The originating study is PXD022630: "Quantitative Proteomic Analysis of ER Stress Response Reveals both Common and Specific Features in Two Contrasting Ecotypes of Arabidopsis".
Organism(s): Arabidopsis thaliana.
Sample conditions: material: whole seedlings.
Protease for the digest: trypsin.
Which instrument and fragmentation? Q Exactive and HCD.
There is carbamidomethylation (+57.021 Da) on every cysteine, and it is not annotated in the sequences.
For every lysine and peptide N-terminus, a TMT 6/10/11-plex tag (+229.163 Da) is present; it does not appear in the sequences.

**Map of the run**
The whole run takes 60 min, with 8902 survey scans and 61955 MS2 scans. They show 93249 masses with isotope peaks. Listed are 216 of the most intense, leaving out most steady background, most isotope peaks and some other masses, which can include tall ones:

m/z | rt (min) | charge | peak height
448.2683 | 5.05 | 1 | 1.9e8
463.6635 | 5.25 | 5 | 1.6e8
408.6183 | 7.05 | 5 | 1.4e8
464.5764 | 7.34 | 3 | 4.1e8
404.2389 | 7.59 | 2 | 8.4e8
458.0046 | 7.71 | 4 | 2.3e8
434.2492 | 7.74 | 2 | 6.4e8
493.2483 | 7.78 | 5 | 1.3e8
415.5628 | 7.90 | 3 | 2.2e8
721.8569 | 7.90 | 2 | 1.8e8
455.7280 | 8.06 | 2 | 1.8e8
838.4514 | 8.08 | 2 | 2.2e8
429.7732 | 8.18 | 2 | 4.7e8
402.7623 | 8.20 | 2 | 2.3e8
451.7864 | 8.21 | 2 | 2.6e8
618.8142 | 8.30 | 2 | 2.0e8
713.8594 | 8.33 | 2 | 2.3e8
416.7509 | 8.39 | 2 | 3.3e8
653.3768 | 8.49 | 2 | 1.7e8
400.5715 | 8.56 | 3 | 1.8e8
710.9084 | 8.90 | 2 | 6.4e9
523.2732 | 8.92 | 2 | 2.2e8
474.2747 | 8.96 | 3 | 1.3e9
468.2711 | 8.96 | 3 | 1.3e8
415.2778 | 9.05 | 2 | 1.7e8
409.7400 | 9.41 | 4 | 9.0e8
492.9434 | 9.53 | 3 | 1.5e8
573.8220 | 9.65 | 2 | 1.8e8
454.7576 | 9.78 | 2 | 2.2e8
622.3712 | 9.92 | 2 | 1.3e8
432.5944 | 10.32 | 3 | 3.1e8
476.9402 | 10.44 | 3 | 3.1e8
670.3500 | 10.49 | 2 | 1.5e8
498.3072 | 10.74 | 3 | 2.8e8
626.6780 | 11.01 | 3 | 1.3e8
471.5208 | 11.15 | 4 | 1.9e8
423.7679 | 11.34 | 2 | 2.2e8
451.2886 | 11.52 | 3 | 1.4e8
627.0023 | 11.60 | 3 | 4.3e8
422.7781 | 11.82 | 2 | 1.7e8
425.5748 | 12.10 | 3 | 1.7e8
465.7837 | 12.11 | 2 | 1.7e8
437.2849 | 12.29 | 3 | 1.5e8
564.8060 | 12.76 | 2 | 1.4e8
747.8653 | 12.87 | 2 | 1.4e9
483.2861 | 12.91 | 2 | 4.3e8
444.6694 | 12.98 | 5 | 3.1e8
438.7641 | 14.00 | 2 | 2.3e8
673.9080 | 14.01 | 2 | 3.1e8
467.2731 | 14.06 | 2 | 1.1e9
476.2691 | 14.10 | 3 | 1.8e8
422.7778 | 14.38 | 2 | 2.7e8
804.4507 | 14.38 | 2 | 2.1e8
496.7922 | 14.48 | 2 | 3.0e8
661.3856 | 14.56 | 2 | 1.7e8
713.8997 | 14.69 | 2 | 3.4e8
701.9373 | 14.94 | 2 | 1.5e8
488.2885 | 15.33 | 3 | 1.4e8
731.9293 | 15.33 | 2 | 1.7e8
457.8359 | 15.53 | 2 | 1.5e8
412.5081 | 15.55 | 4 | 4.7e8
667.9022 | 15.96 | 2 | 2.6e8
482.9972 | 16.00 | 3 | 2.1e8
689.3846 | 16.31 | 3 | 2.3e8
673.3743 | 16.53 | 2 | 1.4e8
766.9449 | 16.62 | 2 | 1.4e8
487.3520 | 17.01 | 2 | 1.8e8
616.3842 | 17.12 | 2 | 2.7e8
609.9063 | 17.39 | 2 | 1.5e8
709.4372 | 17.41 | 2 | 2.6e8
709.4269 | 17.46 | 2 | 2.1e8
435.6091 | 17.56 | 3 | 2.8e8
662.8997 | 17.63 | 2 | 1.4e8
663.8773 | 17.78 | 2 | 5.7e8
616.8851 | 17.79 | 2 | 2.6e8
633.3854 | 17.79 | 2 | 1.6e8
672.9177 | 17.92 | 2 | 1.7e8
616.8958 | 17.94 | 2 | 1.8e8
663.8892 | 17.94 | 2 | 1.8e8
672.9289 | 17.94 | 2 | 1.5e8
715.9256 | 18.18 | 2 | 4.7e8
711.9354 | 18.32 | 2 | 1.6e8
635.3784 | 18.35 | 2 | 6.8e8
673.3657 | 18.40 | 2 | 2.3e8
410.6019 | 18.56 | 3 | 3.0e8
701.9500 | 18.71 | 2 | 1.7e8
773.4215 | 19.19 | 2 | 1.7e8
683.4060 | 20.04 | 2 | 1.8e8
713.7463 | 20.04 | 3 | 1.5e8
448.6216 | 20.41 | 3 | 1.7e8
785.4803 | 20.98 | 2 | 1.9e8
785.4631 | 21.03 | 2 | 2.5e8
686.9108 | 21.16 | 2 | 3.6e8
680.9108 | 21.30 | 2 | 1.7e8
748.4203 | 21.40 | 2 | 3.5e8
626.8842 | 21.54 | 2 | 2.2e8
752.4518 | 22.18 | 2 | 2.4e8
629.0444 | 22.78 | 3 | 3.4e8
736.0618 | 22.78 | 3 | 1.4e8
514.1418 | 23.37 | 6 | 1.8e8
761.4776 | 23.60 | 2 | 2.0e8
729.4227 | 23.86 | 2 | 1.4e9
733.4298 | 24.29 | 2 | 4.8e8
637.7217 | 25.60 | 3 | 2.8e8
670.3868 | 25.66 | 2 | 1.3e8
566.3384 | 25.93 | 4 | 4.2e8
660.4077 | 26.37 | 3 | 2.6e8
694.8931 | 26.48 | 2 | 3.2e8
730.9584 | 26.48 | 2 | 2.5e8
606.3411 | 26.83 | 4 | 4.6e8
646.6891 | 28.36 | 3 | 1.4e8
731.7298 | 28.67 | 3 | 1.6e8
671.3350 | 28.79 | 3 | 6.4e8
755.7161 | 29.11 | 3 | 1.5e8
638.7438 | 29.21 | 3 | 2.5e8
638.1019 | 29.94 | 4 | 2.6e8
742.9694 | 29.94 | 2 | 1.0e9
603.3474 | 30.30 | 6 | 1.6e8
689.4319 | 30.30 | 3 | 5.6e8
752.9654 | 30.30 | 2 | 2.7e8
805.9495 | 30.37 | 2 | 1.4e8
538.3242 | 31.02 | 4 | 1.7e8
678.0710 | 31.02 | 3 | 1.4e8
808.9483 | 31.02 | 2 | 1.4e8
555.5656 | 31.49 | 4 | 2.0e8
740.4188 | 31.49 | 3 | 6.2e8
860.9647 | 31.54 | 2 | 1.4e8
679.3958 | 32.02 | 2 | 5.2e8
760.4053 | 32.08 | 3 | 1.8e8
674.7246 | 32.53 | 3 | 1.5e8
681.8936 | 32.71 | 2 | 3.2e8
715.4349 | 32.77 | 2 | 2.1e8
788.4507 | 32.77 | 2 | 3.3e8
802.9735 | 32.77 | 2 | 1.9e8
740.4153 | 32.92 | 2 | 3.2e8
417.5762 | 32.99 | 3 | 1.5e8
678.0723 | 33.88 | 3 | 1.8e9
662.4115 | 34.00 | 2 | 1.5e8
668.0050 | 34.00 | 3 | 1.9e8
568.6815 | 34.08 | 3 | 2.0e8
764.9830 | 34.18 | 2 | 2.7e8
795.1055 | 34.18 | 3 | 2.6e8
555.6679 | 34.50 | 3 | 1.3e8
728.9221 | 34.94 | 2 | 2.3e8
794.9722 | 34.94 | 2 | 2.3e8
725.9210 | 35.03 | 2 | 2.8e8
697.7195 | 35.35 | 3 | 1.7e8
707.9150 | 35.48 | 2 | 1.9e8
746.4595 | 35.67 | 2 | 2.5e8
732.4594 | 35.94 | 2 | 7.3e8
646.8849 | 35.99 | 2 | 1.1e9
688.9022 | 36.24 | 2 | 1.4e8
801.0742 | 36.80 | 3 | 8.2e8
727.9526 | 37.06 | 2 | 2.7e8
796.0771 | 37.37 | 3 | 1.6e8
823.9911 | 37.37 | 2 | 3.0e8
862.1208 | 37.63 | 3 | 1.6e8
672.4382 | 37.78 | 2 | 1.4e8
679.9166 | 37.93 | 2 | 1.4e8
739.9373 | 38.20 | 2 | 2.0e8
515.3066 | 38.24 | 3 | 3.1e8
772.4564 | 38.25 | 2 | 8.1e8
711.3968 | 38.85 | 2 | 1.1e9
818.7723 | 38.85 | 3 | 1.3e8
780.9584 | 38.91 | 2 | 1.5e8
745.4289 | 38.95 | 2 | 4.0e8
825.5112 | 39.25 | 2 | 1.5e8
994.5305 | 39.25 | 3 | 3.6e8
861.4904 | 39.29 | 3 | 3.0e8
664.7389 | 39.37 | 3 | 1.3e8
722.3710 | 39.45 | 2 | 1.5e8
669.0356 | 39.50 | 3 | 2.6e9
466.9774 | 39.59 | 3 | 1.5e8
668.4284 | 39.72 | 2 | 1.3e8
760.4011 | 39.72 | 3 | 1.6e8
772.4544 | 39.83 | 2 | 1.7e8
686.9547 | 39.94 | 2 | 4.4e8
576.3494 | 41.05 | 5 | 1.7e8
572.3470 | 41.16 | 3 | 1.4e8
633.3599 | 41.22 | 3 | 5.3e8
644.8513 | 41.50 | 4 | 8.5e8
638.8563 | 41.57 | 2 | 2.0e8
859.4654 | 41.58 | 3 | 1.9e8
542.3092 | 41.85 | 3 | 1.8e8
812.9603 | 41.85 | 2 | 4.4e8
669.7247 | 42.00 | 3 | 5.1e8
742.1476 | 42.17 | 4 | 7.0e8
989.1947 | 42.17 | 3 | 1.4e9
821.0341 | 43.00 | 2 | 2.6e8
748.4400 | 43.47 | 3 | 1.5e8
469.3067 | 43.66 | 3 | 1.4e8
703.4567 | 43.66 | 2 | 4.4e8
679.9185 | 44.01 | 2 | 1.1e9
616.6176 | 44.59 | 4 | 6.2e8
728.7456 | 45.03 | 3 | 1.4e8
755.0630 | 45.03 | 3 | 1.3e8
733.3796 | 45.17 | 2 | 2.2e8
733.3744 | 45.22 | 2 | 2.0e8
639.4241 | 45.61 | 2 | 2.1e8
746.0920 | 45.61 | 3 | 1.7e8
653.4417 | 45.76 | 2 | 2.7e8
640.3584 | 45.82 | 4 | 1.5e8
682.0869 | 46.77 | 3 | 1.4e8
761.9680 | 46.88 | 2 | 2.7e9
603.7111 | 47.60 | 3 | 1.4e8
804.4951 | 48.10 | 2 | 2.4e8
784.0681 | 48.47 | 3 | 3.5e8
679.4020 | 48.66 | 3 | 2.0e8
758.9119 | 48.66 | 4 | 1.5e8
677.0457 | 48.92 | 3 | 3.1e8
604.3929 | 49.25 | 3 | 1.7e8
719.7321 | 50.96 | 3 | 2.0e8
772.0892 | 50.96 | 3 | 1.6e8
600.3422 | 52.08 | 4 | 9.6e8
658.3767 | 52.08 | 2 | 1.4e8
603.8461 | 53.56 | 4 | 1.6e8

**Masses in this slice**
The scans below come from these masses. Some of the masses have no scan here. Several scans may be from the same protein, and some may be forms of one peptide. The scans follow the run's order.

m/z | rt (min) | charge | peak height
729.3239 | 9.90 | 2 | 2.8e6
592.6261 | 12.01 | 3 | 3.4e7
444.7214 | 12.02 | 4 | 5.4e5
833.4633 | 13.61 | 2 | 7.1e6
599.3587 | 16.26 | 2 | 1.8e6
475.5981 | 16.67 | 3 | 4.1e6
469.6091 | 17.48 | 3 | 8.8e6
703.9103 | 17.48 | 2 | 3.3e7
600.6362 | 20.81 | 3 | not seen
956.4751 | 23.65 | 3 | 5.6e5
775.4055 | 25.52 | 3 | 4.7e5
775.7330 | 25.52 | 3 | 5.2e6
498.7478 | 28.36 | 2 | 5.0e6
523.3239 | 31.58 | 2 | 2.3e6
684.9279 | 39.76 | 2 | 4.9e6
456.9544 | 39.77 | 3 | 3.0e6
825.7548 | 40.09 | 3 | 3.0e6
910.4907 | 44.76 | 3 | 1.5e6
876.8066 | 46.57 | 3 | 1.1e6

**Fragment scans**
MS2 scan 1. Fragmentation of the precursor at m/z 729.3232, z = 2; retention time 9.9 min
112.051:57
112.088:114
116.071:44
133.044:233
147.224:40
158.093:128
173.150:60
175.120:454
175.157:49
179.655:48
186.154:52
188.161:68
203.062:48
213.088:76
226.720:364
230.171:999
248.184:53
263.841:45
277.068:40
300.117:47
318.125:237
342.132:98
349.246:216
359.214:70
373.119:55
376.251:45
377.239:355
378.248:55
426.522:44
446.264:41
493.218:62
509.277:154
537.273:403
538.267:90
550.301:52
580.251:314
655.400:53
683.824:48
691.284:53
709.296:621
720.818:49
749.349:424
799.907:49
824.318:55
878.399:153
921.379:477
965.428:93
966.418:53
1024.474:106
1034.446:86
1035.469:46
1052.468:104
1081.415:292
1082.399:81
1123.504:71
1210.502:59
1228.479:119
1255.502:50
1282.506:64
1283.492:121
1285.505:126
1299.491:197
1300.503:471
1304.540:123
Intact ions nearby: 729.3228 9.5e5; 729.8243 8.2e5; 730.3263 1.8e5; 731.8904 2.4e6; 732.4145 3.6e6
Peak identities:
m/z 175.120: y1+ +R
m/z 493.218: y4+ +SAC
m/z 580.251: y5+ +S
m/z 709.296: y6+ +E
m/z 824.318: y7+ +D
m/z 921.379: y8+ +P
m/z 1081.415: y9+ +C
m/z 377.239: b1+ +F
m/z 537.273: b2+ +C
m/z 749.349: b4+ +PD
m/z 878.399: b5+ +E
m/z 965.428: b6+ +S
m/z 1052.468: b7+ +S
m/z 1123.504: b8+ +A
m/z 158.093: y1-NH3+
m/z 318.125: y2-NH3+
m/z 691.284: y6-H2O+
m/z 1034.446: b7-H2O+
m/z 349.246: a1+
m/z 509.277: a2+
m/z 1024.474: a7+
m/z 720.818: precursor-NH3++
m/z 213.088: internal PD
m/z 342.132: internal PDE
m/z 373.119: internal CPD
m/z 112.088: immonium R-NH3
m/z 133.044: immonium C(cam)
m/z 230.171: tag ion
m/z 378.248: b1+ isotope
m/z 538.267: b2+ isotope
m/z 966.418: b6+ isotope
Rank 1: FCPDESSACR (90%)
From: Eukaryotic translation initiation factor 2A (At1g73180, Q9CAT3)

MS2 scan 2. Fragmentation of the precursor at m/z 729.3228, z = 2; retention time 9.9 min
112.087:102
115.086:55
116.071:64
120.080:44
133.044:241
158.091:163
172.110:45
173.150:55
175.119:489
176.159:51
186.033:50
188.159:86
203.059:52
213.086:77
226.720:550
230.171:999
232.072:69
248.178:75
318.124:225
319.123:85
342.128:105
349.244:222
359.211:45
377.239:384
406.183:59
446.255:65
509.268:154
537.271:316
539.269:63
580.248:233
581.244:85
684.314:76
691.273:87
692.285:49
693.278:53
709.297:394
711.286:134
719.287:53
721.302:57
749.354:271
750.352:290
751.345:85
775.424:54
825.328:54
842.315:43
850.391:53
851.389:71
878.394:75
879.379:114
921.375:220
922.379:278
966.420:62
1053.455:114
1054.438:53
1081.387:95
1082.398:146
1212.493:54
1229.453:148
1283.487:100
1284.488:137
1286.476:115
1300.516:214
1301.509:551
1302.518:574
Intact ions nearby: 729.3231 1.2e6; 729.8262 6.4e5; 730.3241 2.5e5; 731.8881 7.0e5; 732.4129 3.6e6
The same precursor as scan 1 and at about the same time. Shared peaks include that scan's b1+, b2+, b4+, b5+, y1+, y5+, y6+ and y8+.
Peak identities:
m/z 175.119: y1+ +R
m/z 406.183: y3+ +AC
m/z 580.248: y5+ +SS
m/z 709.297: y6+ +E
m/z 921.375: y8+ +PD
m/z 1081.387: y9+ +C
m/z 377.239: b1+ +F
m/z 537.271: b2+ +C
m/z 749.354: b4+ +PD
m/z 878.394: b5+ +E
m/z 158.091: y1-NH3+
m/z 318.124: y2-NH3+
m/z 691.273: y6-H2O+
m/z 349.244: a1+
m/z 509.268: a2+
m/z 850.391: a5+
m/z 342.128: internal PDE
m/z 112.087: immonium R-NH3
m/z 120.080: immonium F
m/z 133.044: immonium C(cam)
m/z 230.171: tag ion
m/z 319.123: y2-NH3+ isotope
m/z 581.244: y5+ isotope
m/z 692.285: y6-H2O+ isotope
Rank 1: FCPDESSACR (90%)
From: Eukaryotic translation initiation factor 2A (At1g73180, Q9CAT3)

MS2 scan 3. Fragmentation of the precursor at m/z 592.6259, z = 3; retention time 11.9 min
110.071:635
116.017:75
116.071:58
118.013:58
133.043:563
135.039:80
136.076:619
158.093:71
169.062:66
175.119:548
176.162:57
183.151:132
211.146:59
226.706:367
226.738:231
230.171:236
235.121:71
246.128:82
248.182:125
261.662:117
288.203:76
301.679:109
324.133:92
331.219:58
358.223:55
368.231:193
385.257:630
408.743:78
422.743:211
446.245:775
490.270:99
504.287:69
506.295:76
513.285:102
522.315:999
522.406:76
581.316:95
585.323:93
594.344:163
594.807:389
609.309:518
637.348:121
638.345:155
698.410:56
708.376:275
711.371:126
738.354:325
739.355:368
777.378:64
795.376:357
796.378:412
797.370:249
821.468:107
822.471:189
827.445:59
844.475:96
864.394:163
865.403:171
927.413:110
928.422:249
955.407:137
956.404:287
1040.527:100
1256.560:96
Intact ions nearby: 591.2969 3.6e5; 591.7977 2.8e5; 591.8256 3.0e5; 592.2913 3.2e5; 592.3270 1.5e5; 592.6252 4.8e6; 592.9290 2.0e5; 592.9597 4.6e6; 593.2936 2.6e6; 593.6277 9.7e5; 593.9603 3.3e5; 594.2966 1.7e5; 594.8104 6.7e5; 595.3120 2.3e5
Peak identities:
m/z 175.119: y1+ +R
m/z 288.203: y2+ +I
m/z 385.257: y3+ +P
m/z 522.315: y4+ +H
m/z 261.662: y4++
m/z 637.348: y5+ +D
m/z 708.376: y6+ +A
m/z 821.468: y7+ +I
m/z 331.219: b1+ +T
m/z 446.245: b2+ +D
m/z 609.309: b3+ +Y
m/z 738.354: b4+ +E
m/z 795.376: b5+ +G
m/z 955.407: b6+ +C
m/z 158.093: y1-NH3+
m/z 368.231: y3-NH3+
m/z 581.316: a3+
m/z 927.413: a6+
m/z 183.151: internal PI-CO
m/z 211.146: internal PI
m/z 235.121: internal HP
m/z 324.133: internal ADH
m/z 110.071: immonium H
m/z 133.043: immonium C(cam)
m/z 136.076: immonium Y
m/z 230.171: tag ion
Rank 1: TDYEGCIADHPIR (90%)
From: Early nodulin-like protein 17 (ENODL17, Q39131)

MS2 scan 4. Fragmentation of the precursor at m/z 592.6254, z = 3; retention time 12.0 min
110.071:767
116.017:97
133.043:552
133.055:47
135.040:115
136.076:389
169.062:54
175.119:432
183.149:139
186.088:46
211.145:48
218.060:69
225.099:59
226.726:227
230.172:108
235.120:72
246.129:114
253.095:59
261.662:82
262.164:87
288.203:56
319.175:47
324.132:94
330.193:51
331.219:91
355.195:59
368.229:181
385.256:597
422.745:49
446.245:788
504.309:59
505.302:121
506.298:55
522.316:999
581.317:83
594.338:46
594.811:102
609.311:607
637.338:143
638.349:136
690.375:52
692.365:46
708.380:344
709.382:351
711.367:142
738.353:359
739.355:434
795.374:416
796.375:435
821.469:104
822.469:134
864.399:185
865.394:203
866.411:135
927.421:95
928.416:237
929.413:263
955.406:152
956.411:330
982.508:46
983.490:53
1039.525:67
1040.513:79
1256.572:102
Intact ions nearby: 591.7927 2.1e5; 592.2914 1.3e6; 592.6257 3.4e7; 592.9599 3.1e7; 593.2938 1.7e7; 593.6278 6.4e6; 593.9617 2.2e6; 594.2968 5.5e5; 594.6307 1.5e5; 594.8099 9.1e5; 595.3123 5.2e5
The same precursor as scan 3 and at about the same time. Recurring here: that scan's y1+, y2+, y3+, y4+, y4++, y5+, y6+ and y7+.
Peak identities:
m/z 175.119: y1+ +R
m/z 288.203: y2+ +I
m/z 385.256: y3+ +P
m/z 522.316: y4+ +H
m/z 261.662: y4++
m/z 637.338: y5+ +D
m/z 319.175: y5++
m/z 708.380: y6+ +A
m/z 821.469: y7+ +I
m/z 331.219: b1+ +T
m/z 446.245: b2+ +D
m/z 609.311: b3+ +Y
m/z 738.353: b4+ +E
m/z 795.374: b5+ +G
m/z 955.406: b6+ +C
m/z 368.229: y3-NH3+
m/z 504.309: y4-H2O+
m/z 690.375: y6-H2O+
m/z 581.317: a3+
m/z 927.421: a6+
m/z 183.149: internal PI-CO
m/z 211.145: internal PI
m/z 218.060: internal GC
m/z 225.099: internal DH-CO
m/z 235.120: internal HP
m/z 253.095: internal DH
m/z 324.132: internal ADH
m/z 110.071: immonium H
m/z 133.043: immonium C(cam)
m/z 136.076: immonium Y
m/z 230.172: tag ion
Rank 1: TDYEGCIADHPIR (90%)
From: Early nodulin-like protein 17 (ENODL17, Q39131)

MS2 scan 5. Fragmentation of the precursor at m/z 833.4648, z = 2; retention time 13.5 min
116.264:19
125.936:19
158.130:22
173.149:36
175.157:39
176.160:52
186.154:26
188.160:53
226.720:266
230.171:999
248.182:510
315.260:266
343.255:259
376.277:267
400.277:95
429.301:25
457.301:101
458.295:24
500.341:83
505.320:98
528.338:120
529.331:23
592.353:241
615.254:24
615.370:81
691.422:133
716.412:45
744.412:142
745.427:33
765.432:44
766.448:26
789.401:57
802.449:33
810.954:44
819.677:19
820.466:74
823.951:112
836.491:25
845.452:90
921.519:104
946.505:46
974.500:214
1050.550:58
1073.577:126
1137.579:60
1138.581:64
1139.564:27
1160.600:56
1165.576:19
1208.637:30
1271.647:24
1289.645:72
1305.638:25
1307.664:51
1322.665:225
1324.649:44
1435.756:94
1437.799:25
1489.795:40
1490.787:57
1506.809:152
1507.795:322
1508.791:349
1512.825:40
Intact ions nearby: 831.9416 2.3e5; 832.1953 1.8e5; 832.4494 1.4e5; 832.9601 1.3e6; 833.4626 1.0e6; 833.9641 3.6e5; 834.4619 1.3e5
Peak identities:
m/z 376.277: y1+ +K
m/z 505.320: y2+ +E
m/z 592.353: y3+ +S
m/z 691.422: y4+ +V
m/z 820.466: y5+ +E
m/z 921.519: y6+ +T
m/z 1050.550: y7+ +E
m/z 1137.579: y8+ +S
m/z 1208.637: y9+ +A
m/z 1322.665: y11+ +GG
m/z 343.255: b1+ +I
m/z 400.277: b2+ +G
m/z 457.301: b3+ +G
m/z 528.338: b4+ +A
m/z 615.370: b5+ +S
m/z 744.412: b6+ +E
m/z 845.452: b7+ +T
m/z 974.500: b8+ +E
m/z 1073.577: b9+ +V
m/z 1160.600: b10+ +S
m/z 1289.645: b11+ +E
m/z 802.449: y5-H2O+
m/z 1305.638: y11-NH3+
m/z 1271.647: b11-H2O+
m/z 315.260: a1+
m/z 429.301: a3+
m/z 500.341: a4+
m/z 716.412: a6+
m/z 946.505: a8+
m/z 823.951: precursor-H2O++
m/z 230.171: tag ion
m/z 745.427: b6+ isotope
m/z 1138.581: y8+ isotope
Rank 1: IGGASETEVSEK selected as M+1 (90%)
From: Chaperonin CPN60-like 1, mitochondrial (At2g33210, Q8L7B5)

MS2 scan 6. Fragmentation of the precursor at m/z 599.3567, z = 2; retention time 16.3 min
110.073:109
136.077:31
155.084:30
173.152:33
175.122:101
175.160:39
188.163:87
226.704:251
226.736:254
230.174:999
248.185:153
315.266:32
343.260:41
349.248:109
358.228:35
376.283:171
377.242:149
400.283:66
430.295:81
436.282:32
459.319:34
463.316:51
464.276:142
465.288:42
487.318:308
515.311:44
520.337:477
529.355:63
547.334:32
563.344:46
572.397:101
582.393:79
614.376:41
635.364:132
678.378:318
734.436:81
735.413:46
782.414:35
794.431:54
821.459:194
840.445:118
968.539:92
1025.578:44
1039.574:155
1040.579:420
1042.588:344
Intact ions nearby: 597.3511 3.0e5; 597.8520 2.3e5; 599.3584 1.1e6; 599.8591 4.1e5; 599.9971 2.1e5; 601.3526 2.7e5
Peak identities:
m/z 376.283: y1+ +K
m/z 463.316: y2+ +S
m/z 520.337: y3+ +G
m/z 635.364: y4+ +D
m/z 734.436: y5+ +V
m/z 821.459: y6+ +S
m/z 377.242: b1+ +F
m/z 464.276: b2+ +S
m/z 563.344: b3+ +V
m/z 678.378: b4+ +D
m/z 735.413: b5+ +G
m/z 349.248: a1+
m/z 436.282: a2+
m/z 230.174: tag ion
Rank 1: FSVDGSK (99%)
From: Eukaryotic translation initiation factor 2A (At1g73180, Q9CAT3)

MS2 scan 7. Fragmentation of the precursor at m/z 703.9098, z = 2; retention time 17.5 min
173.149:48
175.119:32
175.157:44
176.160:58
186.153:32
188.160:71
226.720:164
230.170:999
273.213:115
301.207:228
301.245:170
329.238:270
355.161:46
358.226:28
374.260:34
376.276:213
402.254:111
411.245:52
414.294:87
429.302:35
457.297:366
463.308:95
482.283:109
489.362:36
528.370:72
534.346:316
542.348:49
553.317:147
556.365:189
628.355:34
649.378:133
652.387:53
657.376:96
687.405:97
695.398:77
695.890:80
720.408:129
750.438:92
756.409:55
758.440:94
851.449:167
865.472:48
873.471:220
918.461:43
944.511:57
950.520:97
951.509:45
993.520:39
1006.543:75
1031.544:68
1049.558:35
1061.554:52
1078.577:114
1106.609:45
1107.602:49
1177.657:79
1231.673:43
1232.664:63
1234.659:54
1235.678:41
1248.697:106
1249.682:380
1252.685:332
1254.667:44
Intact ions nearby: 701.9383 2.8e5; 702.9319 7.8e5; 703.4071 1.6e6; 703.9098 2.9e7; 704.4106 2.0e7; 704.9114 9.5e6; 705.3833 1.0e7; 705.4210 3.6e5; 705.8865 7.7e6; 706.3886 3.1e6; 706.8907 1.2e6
Peak identities:
m/z 376.276: y1+ +K
m/z 463.308: y2+ +S
m/z 534.346: y3+ +A
m/z 649.378: y4+ +D
m/z 720.408: y5+ +A
m/z 851.449: y6+ +M
m/z 950.520: y7+ +V
m/z 1078.577: y8+ +Q
m/z 329.238: b1+ +V
m/z 457.297: b2+ +Q
m/z 556.365: b3+ +V
m/z 687.405: b4+ +M
m/z 758.440: b5+ +A
m/z 873.471: b6+ +D
m/z 944.511: b7+ +A
m/z 1031.544: b8+ +S
m/z 1061.554: y8-NH3+
m/z 301.245: a1+
m/z 429.302: a2+
m/z 528.370: a3+
m/z 695.398: precursor-NH3++
m/z 230.170: tag ion
m/z 695.890: precursor-NH3++ isotope
m/z 951.509: y7+ isotope
Rank 1: VQVMADASK (90%)
From: Lysine--tRNA ligase, cytoplasmic (At3g11710, Q9ZPI1)

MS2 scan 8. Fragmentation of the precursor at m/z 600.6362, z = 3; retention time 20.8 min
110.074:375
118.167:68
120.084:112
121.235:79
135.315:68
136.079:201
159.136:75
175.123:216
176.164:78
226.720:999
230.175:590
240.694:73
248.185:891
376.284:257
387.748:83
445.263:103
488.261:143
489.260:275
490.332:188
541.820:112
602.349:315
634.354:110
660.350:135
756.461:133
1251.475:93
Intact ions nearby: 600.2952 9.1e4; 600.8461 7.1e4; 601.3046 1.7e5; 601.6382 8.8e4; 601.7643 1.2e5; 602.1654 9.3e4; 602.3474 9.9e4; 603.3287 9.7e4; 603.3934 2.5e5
Peak identities: no assignments
Rank 1: no peptide assigned

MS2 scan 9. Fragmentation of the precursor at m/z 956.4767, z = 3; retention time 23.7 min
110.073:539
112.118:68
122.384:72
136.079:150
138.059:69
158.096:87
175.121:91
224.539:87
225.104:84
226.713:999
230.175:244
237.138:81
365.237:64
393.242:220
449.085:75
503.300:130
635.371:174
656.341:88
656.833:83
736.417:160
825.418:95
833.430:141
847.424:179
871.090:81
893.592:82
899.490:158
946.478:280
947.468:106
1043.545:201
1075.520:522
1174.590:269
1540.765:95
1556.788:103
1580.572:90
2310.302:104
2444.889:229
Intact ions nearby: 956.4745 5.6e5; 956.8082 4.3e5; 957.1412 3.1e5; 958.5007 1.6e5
Peak identities:
m/z 175.121: y1+ +R
m/z 503.300: y5+
m/z 946.478: y9+
m/z 1075.520: y10+ +E
m/z 1174.590: y11+ +V
m/z 656.341: y12++ +H
m/z 393.242: b1+ +Y
m/z 635.371: b3+ +IE
m/z 736.417: b4+ +T
m/z 899.490: b5+ +Y
m/z 1043.545: b7+ +GS
m/z 1556.788: b12+
m/z 847.424: b13++ +H
m/z 158.096: y1-NH3+
m/z 947.468: y18-H2O++
m/z 237.138: internal HV
m/z 110.073: immonium H
m/z 136.079: immonium Y
m/z 230.175: tag ion
m/z 656.833: y12++ isotope
Rank 1: YIETYGSLNNGDHVENAEESLAGR (90%)
From: Lysine--tRNA ligase, cytoplasmic (At3g11710, Q9ZPI1)

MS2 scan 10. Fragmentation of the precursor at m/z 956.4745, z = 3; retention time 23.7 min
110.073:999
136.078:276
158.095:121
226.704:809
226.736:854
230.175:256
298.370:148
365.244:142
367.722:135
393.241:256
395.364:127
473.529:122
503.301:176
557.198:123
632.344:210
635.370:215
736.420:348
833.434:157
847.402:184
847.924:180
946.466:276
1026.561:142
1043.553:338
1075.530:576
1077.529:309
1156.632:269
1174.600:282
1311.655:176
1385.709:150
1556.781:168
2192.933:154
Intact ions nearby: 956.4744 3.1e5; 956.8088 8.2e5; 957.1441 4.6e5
The same precursor as scan 9 and at about the same time. Recurring here: that scan's b3+, b4+, b7+, b12+, y5+, y9+, y10+ and y11+.
Peak identities:
m/z 503.301: y5+
m/z 632.344: y6+ +E
m/z 946.466: y9+ +NAE
m/z 1075.530: y10+ +E
m/z 1174.600: y11+ +V
m/z 1311.655: y12+ +H
m/z 393.241: b1+ +Y
m/z 635.370: b3+ +IE
m/z 736.420: b4+ +T
m/z 1043.553: b7+ +YGS
m/z 1156.632: b8+ +L
m/z 1556.781: b12+
m/z 847.402: b13++ +H
m/z 158.095: y1-NH3+
m/z 365.244: a1+
m/z 110.073: immonium H
m/z 136.078: immonium Y
m/z 230.175: tag ion
Rank 1: YIETYGSLNNGDHVENAEESLAGR (90%)
From: Lysine--tRNA ligase, cytoplasmic (At3g11710, Q9ZPI1)

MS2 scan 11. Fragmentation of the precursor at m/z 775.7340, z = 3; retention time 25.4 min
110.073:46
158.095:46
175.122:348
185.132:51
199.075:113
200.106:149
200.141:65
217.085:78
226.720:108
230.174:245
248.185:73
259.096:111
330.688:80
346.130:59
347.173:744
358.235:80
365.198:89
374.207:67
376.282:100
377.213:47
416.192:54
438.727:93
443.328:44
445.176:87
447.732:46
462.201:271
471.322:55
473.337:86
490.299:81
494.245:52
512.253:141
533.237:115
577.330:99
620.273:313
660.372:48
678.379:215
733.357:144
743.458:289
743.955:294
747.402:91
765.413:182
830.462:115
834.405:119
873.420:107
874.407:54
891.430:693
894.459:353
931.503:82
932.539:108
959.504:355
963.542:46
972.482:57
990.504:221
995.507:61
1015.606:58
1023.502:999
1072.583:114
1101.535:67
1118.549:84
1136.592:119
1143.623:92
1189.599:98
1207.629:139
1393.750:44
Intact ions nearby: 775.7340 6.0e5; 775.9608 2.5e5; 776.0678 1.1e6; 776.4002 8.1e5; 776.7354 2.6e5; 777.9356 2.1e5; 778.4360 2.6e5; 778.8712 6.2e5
Peak identities:
m/z 175.122: y1+ +R
m/z 347.173: y3+ +GD
m/z 462.201: y4+ +N[+0.9840]
m/z 533.237: y5+ +A
m/z 620.273: y6+ +S
m/z 733.357: y7+ +I
m/z 834.405: y8+ +T
m/z 891.430: y9+ +G
m/z 990.504: y10+ +V
m/z 1189.599: y12+ +AQ
m/z 377.213: b1+ +M[+15.9949]
m/z 490.299: b2+ +I
m/z 577.330: b3+ +S
m/z 678.379: b4+ +T
m/z 765.413: b5+ +S
m/z 894.459: b6+ +E
m/z 1023.502: b7+ +E
m/z 1136.592: b8+ +I
m/z 1207.629: b9+ +A
m/z 158.095: y1-NH3+
m/z 445.176: y4-NH3+
m/z 873.420: y9-H2O+
m/z 874.407: y9-NH3+
m/z 972.482: y10-H2O+
m/z 1101.535: y11-NH3+
m/z 660.372: b4-H2O+
m/z 747.402: b5-H2O+
m/z 830.462: b6-CH4SO+
m/z 959.504: b7-CH4SO+
m/z 1072.583: b8-CH4SO+
m/z 1143.623: b9-CH4SO+
m/z 995.507: a7+
m/z 185.132: internal IA
m/z 199.075: internal SE-H2O
m/z 200.106: internal AQ
m/z 217.085: internal SE
m/z 259.096: internal EE
m/z 346.130: internal SEE
m/z 230.174: tag ion
Rank 1: M[+15.9949]ISTSEEIAQVGTISAN[+0.9840]GDR (99%)
From: Chaperonin CPN60-like 1, mitochondrial (At2g33210, Q8L7B5)

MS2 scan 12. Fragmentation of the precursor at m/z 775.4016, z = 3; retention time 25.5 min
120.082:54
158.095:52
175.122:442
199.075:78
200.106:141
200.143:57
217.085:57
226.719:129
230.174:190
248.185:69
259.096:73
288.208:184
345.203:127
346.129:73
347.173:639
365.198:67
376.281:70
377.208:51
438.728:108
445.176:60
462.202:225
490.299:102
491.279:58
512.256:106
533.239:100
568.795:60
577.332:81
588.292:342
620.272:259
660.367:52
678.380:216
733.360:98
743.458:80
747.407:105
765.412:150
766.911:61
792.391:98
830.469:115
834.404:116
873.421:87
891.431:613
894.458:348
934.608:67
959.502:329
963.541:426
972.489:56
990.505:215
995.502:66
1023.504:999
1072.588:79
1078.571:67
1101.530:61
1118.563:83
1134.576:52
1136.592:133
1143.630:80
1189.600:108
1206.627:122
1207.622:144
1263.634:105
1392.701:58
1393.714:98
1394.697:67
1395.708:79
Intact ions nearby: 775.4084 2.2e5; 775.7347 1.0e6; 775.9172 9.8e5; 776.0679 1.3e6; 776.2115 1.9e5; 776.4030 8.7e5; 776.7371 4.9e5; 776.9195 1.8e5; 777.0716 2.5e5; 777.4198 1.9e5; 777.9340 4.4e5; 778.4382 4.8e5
Against scan 11, the neutral mass is about 1.00 Da lighter. The peaks in common include scan 11's b4+, b5+, b6+, b7+, b8+, b9+, y1+ and y3+.
Peak identities:
m/z 175.122: y1+ +R
m/z 347.173: y3+ +GD
m/z 377.208: b1+ +M[+15.9949]
m/z 490.299: b2+ +I
m/z 577.332: b3+ +S
m/z 678.380: b4+ +T
m/z 765.412: b5+ +S
m/z 894.458: b6+ +E
m/z 1023.504: b7+ +E
m/z 1136.592: b8+ +I
m/z 1207.622: b9+ +A
m/z 158.095: y1-NH3+
m/z 873.421: y9-NH3+
m/z 972.489: y10-NH3+
m/z 660.367: b4-H2O+
m/z 747.407: b5-H2O+
m/z 830.469: b6-CH4SO+
m/z 959.502: b7-CH4SO+
m/z 1072.588: b8-CH4SO+
m/z 1143.630: b9-CH4SO+
m/z 995.502: a7+
m/z 346.129: internal SEE
m/z 230.174: tag ion
Rank 1: M[+15.9949]ISTSEEIAQVGTISANGDR (99%)
From: Chaperonin CPN60-like 1, mitochondrial (At2g33210, Q8L7B5)

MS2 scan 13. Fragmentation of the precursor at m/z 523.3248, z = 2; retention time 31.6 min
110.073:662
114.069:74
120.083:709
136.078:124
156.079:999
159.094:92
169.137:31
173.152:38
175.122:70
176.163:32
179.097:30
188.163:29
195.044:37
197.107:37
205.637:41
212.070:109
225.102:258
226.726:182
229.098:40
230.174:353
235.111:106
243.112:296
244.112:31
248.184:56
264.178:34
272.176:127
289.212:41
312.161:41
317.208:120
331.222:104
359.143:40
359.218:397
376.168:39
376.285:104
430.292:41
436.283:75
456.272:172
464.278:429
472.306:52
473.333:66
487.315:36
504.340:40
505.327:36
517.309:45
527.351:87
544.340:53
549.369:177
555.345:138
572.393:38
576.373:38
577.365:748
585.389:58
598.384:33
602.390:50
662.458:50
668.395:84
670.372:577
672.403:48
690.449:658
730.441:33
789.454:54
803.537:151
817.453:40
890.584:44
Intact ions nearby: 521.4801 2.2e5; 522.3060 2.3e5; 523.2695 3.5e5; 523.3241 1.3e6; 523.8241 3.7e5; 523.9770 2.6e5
Peak identities:
m/z 156.079: y1+ +H
m/z 243.112: y2+ +S
m/z 317.208: b1+ +S
m/z 464.278: b2+ +F
m/z 577.365: b3+ +I
m/z 690.449: b4+ +L
m/z 803.537: b5+ +L
m/z 225.102: y2-H2O+
m/z 289.212: a1+
m/z 436.283: a2+
m/z 549.369: a3+
m/z 662.458: a4+
m/z 110.073: immonium H
m/z 120.083: immonium F
m/z 230.174: tag ion
m/z 244.112: y2+ isotope
Rank 1: SFILLSH (95%)
From: Lysine--tRNA ligase, cytoplasmic (At3g11710, Q9ZPI1) (or a close relative)

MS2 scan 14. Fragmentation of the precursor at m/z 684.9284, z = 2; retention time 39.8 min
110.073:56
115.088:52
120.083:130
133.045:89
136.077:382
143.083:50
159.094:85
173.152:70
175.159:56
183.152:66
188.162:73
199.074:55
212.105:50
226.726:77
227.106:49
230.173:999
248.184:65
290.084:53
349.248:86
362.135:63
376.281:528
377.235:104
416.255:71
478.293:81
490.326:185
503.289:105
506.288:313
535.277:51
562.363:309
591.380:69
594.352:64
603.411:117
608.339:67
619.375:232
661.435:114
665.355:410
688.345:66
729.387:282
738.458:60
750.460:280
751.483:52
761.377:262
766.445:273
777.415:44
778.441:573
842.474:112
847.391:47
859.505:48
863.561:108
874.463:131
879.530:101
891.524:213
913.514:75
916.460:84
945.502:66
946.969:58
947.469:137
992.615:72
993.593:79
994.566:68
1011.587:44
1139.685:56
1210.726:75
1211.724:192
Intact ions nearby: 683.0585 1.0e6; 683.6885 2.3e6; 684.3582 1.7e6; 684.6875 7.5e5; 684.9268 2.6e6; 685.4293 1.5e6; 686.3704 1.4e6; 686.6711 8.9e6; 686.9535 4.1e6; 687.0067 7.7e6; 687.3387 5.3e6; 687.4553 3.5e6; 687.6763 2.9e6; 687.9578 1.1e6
Peak identities:
m/z 376.281: y1+ +K
m/z 490.326: y2+ +N
m/z 603.411: y3+ +I
m/z 863.561: y5+ +LF
m/z 992.615: y6+ +E
m/z 506.288: b2+ +FE
m/z 619.375: b3+ +L
m/z 766.445: b4+ +F
m/z 879.530: b5+ +I
m/z 349.248: a1+
m/z 478.293: a2+
m/z 591.380: a3+
m/z 738.458: a4+
m/z 503.289: internal ELFI
m/z 120.083: immonium F
m/z 230.173: tag ion
Rank 1: FELFINK (99%)
From: Lysine--tRNA ligase, cytoplasmic (At3g11710, Q9ZPI1)

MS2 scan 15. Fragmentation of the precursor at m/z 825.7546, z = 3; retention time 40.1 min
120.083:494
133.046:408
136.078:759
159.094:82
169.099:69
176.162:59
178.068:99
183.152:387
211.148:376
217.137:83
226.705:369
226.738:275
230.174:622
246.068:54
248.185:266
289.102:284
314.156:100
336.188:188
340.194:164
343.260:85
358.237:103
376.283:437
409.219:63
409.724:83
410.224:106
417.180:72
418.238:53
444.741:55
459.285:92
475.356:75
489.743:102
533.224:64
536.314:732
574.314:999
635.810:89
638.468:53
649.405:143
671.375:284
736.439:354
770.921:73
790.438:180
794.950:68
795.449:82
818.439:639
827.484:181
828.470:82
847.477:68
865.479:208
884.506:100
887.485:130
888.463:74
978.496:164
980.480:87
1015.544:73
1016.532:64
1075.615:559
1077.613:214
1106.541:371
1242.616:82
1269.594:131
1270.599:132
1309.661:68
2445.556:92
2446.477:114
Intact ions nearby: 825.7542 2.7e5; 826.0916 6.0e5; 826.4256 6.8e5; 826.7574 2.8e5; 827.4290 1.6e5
Peak identities:
m/z 376.283: y1+ +K
m/z 536.314: y2+ +C
m/z 649.405: y3+ +I
m/z 736.439: y4+ +S
m/z 865.479: y5+ +E
m/z 1075.615: y7+ +PL
m/z 358.237: b1+ +Q
m/z 459.285: b2+ +T
m/z 574.314: b3+ +D
m/z 671.375: b4+ +P
m/z 818.439: b5+ +F
m/z 978.496: b6+ +C
m/z 1106.541: b7+ +Q
m/z 1269.594: b8+ +Y
m/z 847.477: y5-H2O+
m/z 790.438: a5+
m/z 183.152: internal PL-CO
m/z 211.148: internal PL
m/z 289.102: internal CQ
m/z 340.194: internal PLE
m/z 533.224: internal PFCQ
m/z 120.083: immonium F
m/z 133.046: immonium C(cam)
m/z 136.078: immonium Y
m/z 230.174: tag ion
m/z 1270.599: b8+ isotope
Rank 1: QTDPFCQYMPLESICK (99%)
From: Large ribosomal subunit protein uL11m (AXX17_At4g40520, A0A384KJP0)

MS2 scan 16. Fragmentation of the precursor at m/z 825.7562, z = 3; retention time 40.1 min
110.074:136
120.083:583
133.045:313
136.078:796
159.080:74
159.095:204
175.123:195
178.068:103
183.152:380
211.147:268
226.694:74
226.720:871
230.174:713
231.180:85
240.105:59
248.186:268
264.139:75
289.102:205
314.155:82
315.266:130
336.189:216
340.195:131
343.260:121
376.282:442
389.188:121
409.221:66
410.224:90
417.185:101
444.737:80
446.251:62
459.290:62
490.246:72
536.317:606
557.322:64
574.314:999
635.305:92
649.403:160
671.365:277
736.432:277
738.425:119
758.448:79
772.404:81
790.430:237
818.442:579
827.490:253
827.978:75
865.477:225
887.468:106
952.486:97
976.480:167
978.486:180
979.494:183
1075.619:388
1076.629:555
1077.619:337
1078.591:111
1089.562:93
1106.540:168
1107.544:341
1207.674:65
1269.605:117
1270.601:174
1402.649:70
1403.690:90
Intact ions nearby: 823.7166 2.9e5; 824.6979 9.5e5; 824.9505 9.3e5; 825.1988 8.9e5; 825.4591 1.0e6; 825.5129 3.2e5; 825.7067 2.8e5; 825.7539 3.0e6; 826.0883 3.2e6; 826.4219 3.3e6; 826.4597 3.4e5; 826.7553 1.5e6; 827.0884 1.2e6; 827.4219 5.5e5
Same precursor as scan 15 and at about the same time. Recurring here: that scan's b7+, b8+, y1+, y2+, y3+, y4+, y5+ and y7+.
Peak identities:
m/z 376.282: y1+ +K
m/z 536.317: y2+ +C
m/z 649.403: y3+ +I
m/z 736.432: y4+ +S
m/z 865.477: y5+ +E
m/z 1075.619: y7+ +PL
m/z 459.290: b2+ +QT
m/z 574.314: b3+ +D
m/z 671.365: b4+ +P
m/z 818.442: b5+ +F
m/z 978.486: b6+ +C
m/z 1106.540: b7+ +Q
m/z 1269.605: b8+ +Y
m/z 183.152: internal PL-CO
m/z 211.147: internal PL
m/z 289.102: internal CQ
m/z 340.195: internal PLE
m/z 120.083: immonium F
m/z 133.045: immonium C(cam)
m/z 136.078: immonium Y
m/z 230.174: tag ion
m/z 231.180: tag ion isotope
m/z 979.494: b6+ isotope
m/z 1270.601: b8+ isotope
Rank 1: QTDPFCQYMPLESICK (99%)
From: Large ribosomal subunit protein uL11m (AXX17_At4g40520, A0A384KJP0)

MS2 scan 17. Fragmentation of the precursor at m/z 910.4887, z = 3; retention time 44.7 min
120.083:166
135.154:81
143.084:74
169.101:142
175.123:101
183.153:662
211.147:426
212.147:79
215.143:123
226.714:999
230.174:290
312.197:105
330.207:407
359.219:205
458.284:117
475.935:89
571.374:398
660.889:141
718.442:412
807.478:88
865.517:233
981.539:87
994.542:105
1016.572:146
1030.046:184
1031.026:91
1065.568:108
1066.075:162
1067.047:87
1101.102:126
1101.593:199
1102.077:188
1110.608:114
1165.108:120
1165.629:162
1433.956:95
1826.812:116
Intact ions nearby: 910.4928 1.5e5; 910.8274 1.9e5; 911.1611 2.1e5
Peak identities:
m/z 330.207: y3+ +PLT
m/z 359.219: b1+ +E
m/z 458.284: b2+ +V
m/z 571.374: b3+ +L
m/z 718.442: b4+ +F
m/z 865.517: b5+ +F
m/z 660.889: b9++
m/z 994.542: b15++
m/z 1030.046: b16++ +A
m/z 1065.568: b17++ +A
m/z 1101.102: b18++ +A
m/z 1165.108: b19++ +Q
m/z 215.143: y2-H2O+
m/z 312.197: y3-H2O+
m/z 120.083: immonium F
m/z 230.174: tag ion
m/z 1066.075: b17++ isotope
m/z 1101.593: b18++ isotope
m/z 1102.077: b18++ 2nd isotope
Rank 1: EVLFFPAMRPPQEESAAAQAPLT (99%)
From: Lysine--tRNA ligase, cytoplasmic (At3g11710, Q9ZPI1)

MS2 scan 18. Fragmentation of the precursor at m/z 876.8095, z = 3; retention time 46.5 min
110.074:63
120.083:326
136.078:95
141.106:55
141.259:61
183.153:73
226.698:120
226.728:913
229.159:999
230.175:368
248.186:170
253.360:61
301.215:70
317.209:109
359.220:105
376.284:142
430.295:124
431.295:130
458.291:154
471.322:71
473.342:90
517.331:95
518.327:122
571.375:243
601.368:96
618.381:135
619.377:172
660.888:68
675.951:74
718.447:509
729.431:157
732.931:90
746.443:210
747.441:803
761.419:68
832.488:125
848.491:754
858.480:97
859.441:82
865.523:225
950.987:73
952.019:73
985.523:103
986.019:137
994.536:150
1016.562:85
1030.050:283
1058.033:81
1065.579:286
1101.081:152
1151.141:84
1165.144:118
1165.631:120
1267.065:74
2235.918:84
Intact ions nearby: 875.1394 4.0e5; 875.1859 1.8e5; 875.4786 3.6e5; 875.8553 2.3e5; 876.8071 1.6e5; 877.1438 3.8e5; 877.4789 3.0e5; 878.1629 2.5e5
Against scan 17, this peptide measures about 101.04 Da lighter. The peaks in common include scan 17's b3+, b4+, b5+, b9++, b15++, b16++, b17++ and b18++.
Peak identities:
m/z 229.159: y2+ +PL
m/z 359.220: b1+ +E
m/z 458.291: b2+ +V
m/z 571.375: b3+ +L
m/z 718.447: b4+ +F
m/z 865.523: b5+ +F
m/z 660.888: b9++
m/z 994.536: b15++
m/z 1030.050: b16++ +A
m/z 1065.579: b17++ +A
m/z 1101.081: b18++ +A
m/z 1165.144: b19++ +Q
m/z 985.523: b15-H2O++
m/z 986.019: b15-NH3++
m/z 430.295: a2+
m/z 120.083: immonium F
m/z 230.175: tag ion
m/z 1165.631: b19++ isotope
Rank 1: EVLFFPAMRPPQEESAAAQAPL (99%)
From: Lysine--tRNA ligase, cytoplasmic (At3g11710, Q9ZPI1)

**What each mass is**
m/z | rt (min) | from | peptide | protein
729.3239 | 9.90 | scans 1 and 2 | FCPDESSACR | Eukaryotic translation initiation factor 2A (Q9CAT3)
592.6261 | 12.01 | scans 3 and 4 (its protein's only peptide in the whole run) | TDYEGCIADHPIR | ENODL17 (rests on one peptide)
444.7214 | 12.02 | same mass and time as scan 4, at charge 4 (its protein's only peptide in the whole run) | TDYEGCIADHPIR | ENODL17 (rests on one peptide)
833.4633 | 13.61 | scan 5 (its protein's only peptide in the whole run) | IGGASETEVSEK selected as M+1 | At2g33210 (rests on one peptide)
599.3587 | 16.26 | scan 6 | FSVDGSK | Eukaryotic translation initiation factor 2A (Q9CAT3)
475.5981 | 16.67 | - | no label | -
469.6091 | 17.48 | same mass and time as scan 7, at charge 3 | VQVMADASK | At3g11710
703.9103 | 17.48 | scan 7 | VQVMADASK | At3g11710
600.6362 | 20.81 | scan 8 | no label | -
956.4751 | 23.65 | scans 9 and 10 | YIETYGSLNNGDHVENAEESLAGR | At3g11710
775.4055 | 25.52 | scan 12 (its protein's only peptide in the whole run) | M[+15.9949]ISTSEEIAQVGTISANGDR | At2g33210 (rests on one peptide)
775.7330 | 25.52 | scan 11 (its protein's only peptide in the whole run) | M[+15.9949]ISTSEEIAQVGTISAN[+0.9840]GDR | At2g33210 (rests on one peptide)
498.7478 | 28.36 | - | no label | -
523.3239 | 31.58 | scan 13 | SFILLSH | At3g11710 (or a close relative)
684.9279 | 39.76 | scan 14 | FELFINK | At3g11710
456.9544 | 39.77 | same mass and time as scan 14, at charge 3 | FELFINK | At3g11710
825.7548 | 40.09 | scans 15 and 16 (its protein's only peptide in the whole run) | QTDPFCQYMPLESICK | Large ribosomal subunit protein uL11m (A0A384KJP0) (rests on one peptide)
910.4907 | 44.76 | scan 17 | EVLFFPAMRPPQEESAAAQAPLT | At3g11710
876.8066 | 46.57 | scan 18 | EVLFFPAMRPPQEESAAAQAPL | At3g11710

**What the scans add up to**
- Scans 1, 2 and 6: 2 peptides of Eukaryotic translation initiation factor 2A (At1g73180, Q9CAT3). These scans cover residues 44-50 and 134-143 of its 513 residues.
- Scans 5, 11 and 12: 2 peptides of Chaperonin CPN60-like 1, mitochondrial (At2g33210, Q8L7B5). These scans cover residues 168-187 and 412-423 of its 585 residues.
- Scans 7, 9, 10, 13, 14, 17 and 18: 6 peptides of Lysine--tRNA ligase, cytoplasmic (At3g11710, Q9ZPI1). These scans cover residues 122-145, 168-176, 217-223, 520-526 and 600-622 of its 626 residues. 1 of the peptides could also come from a close relative.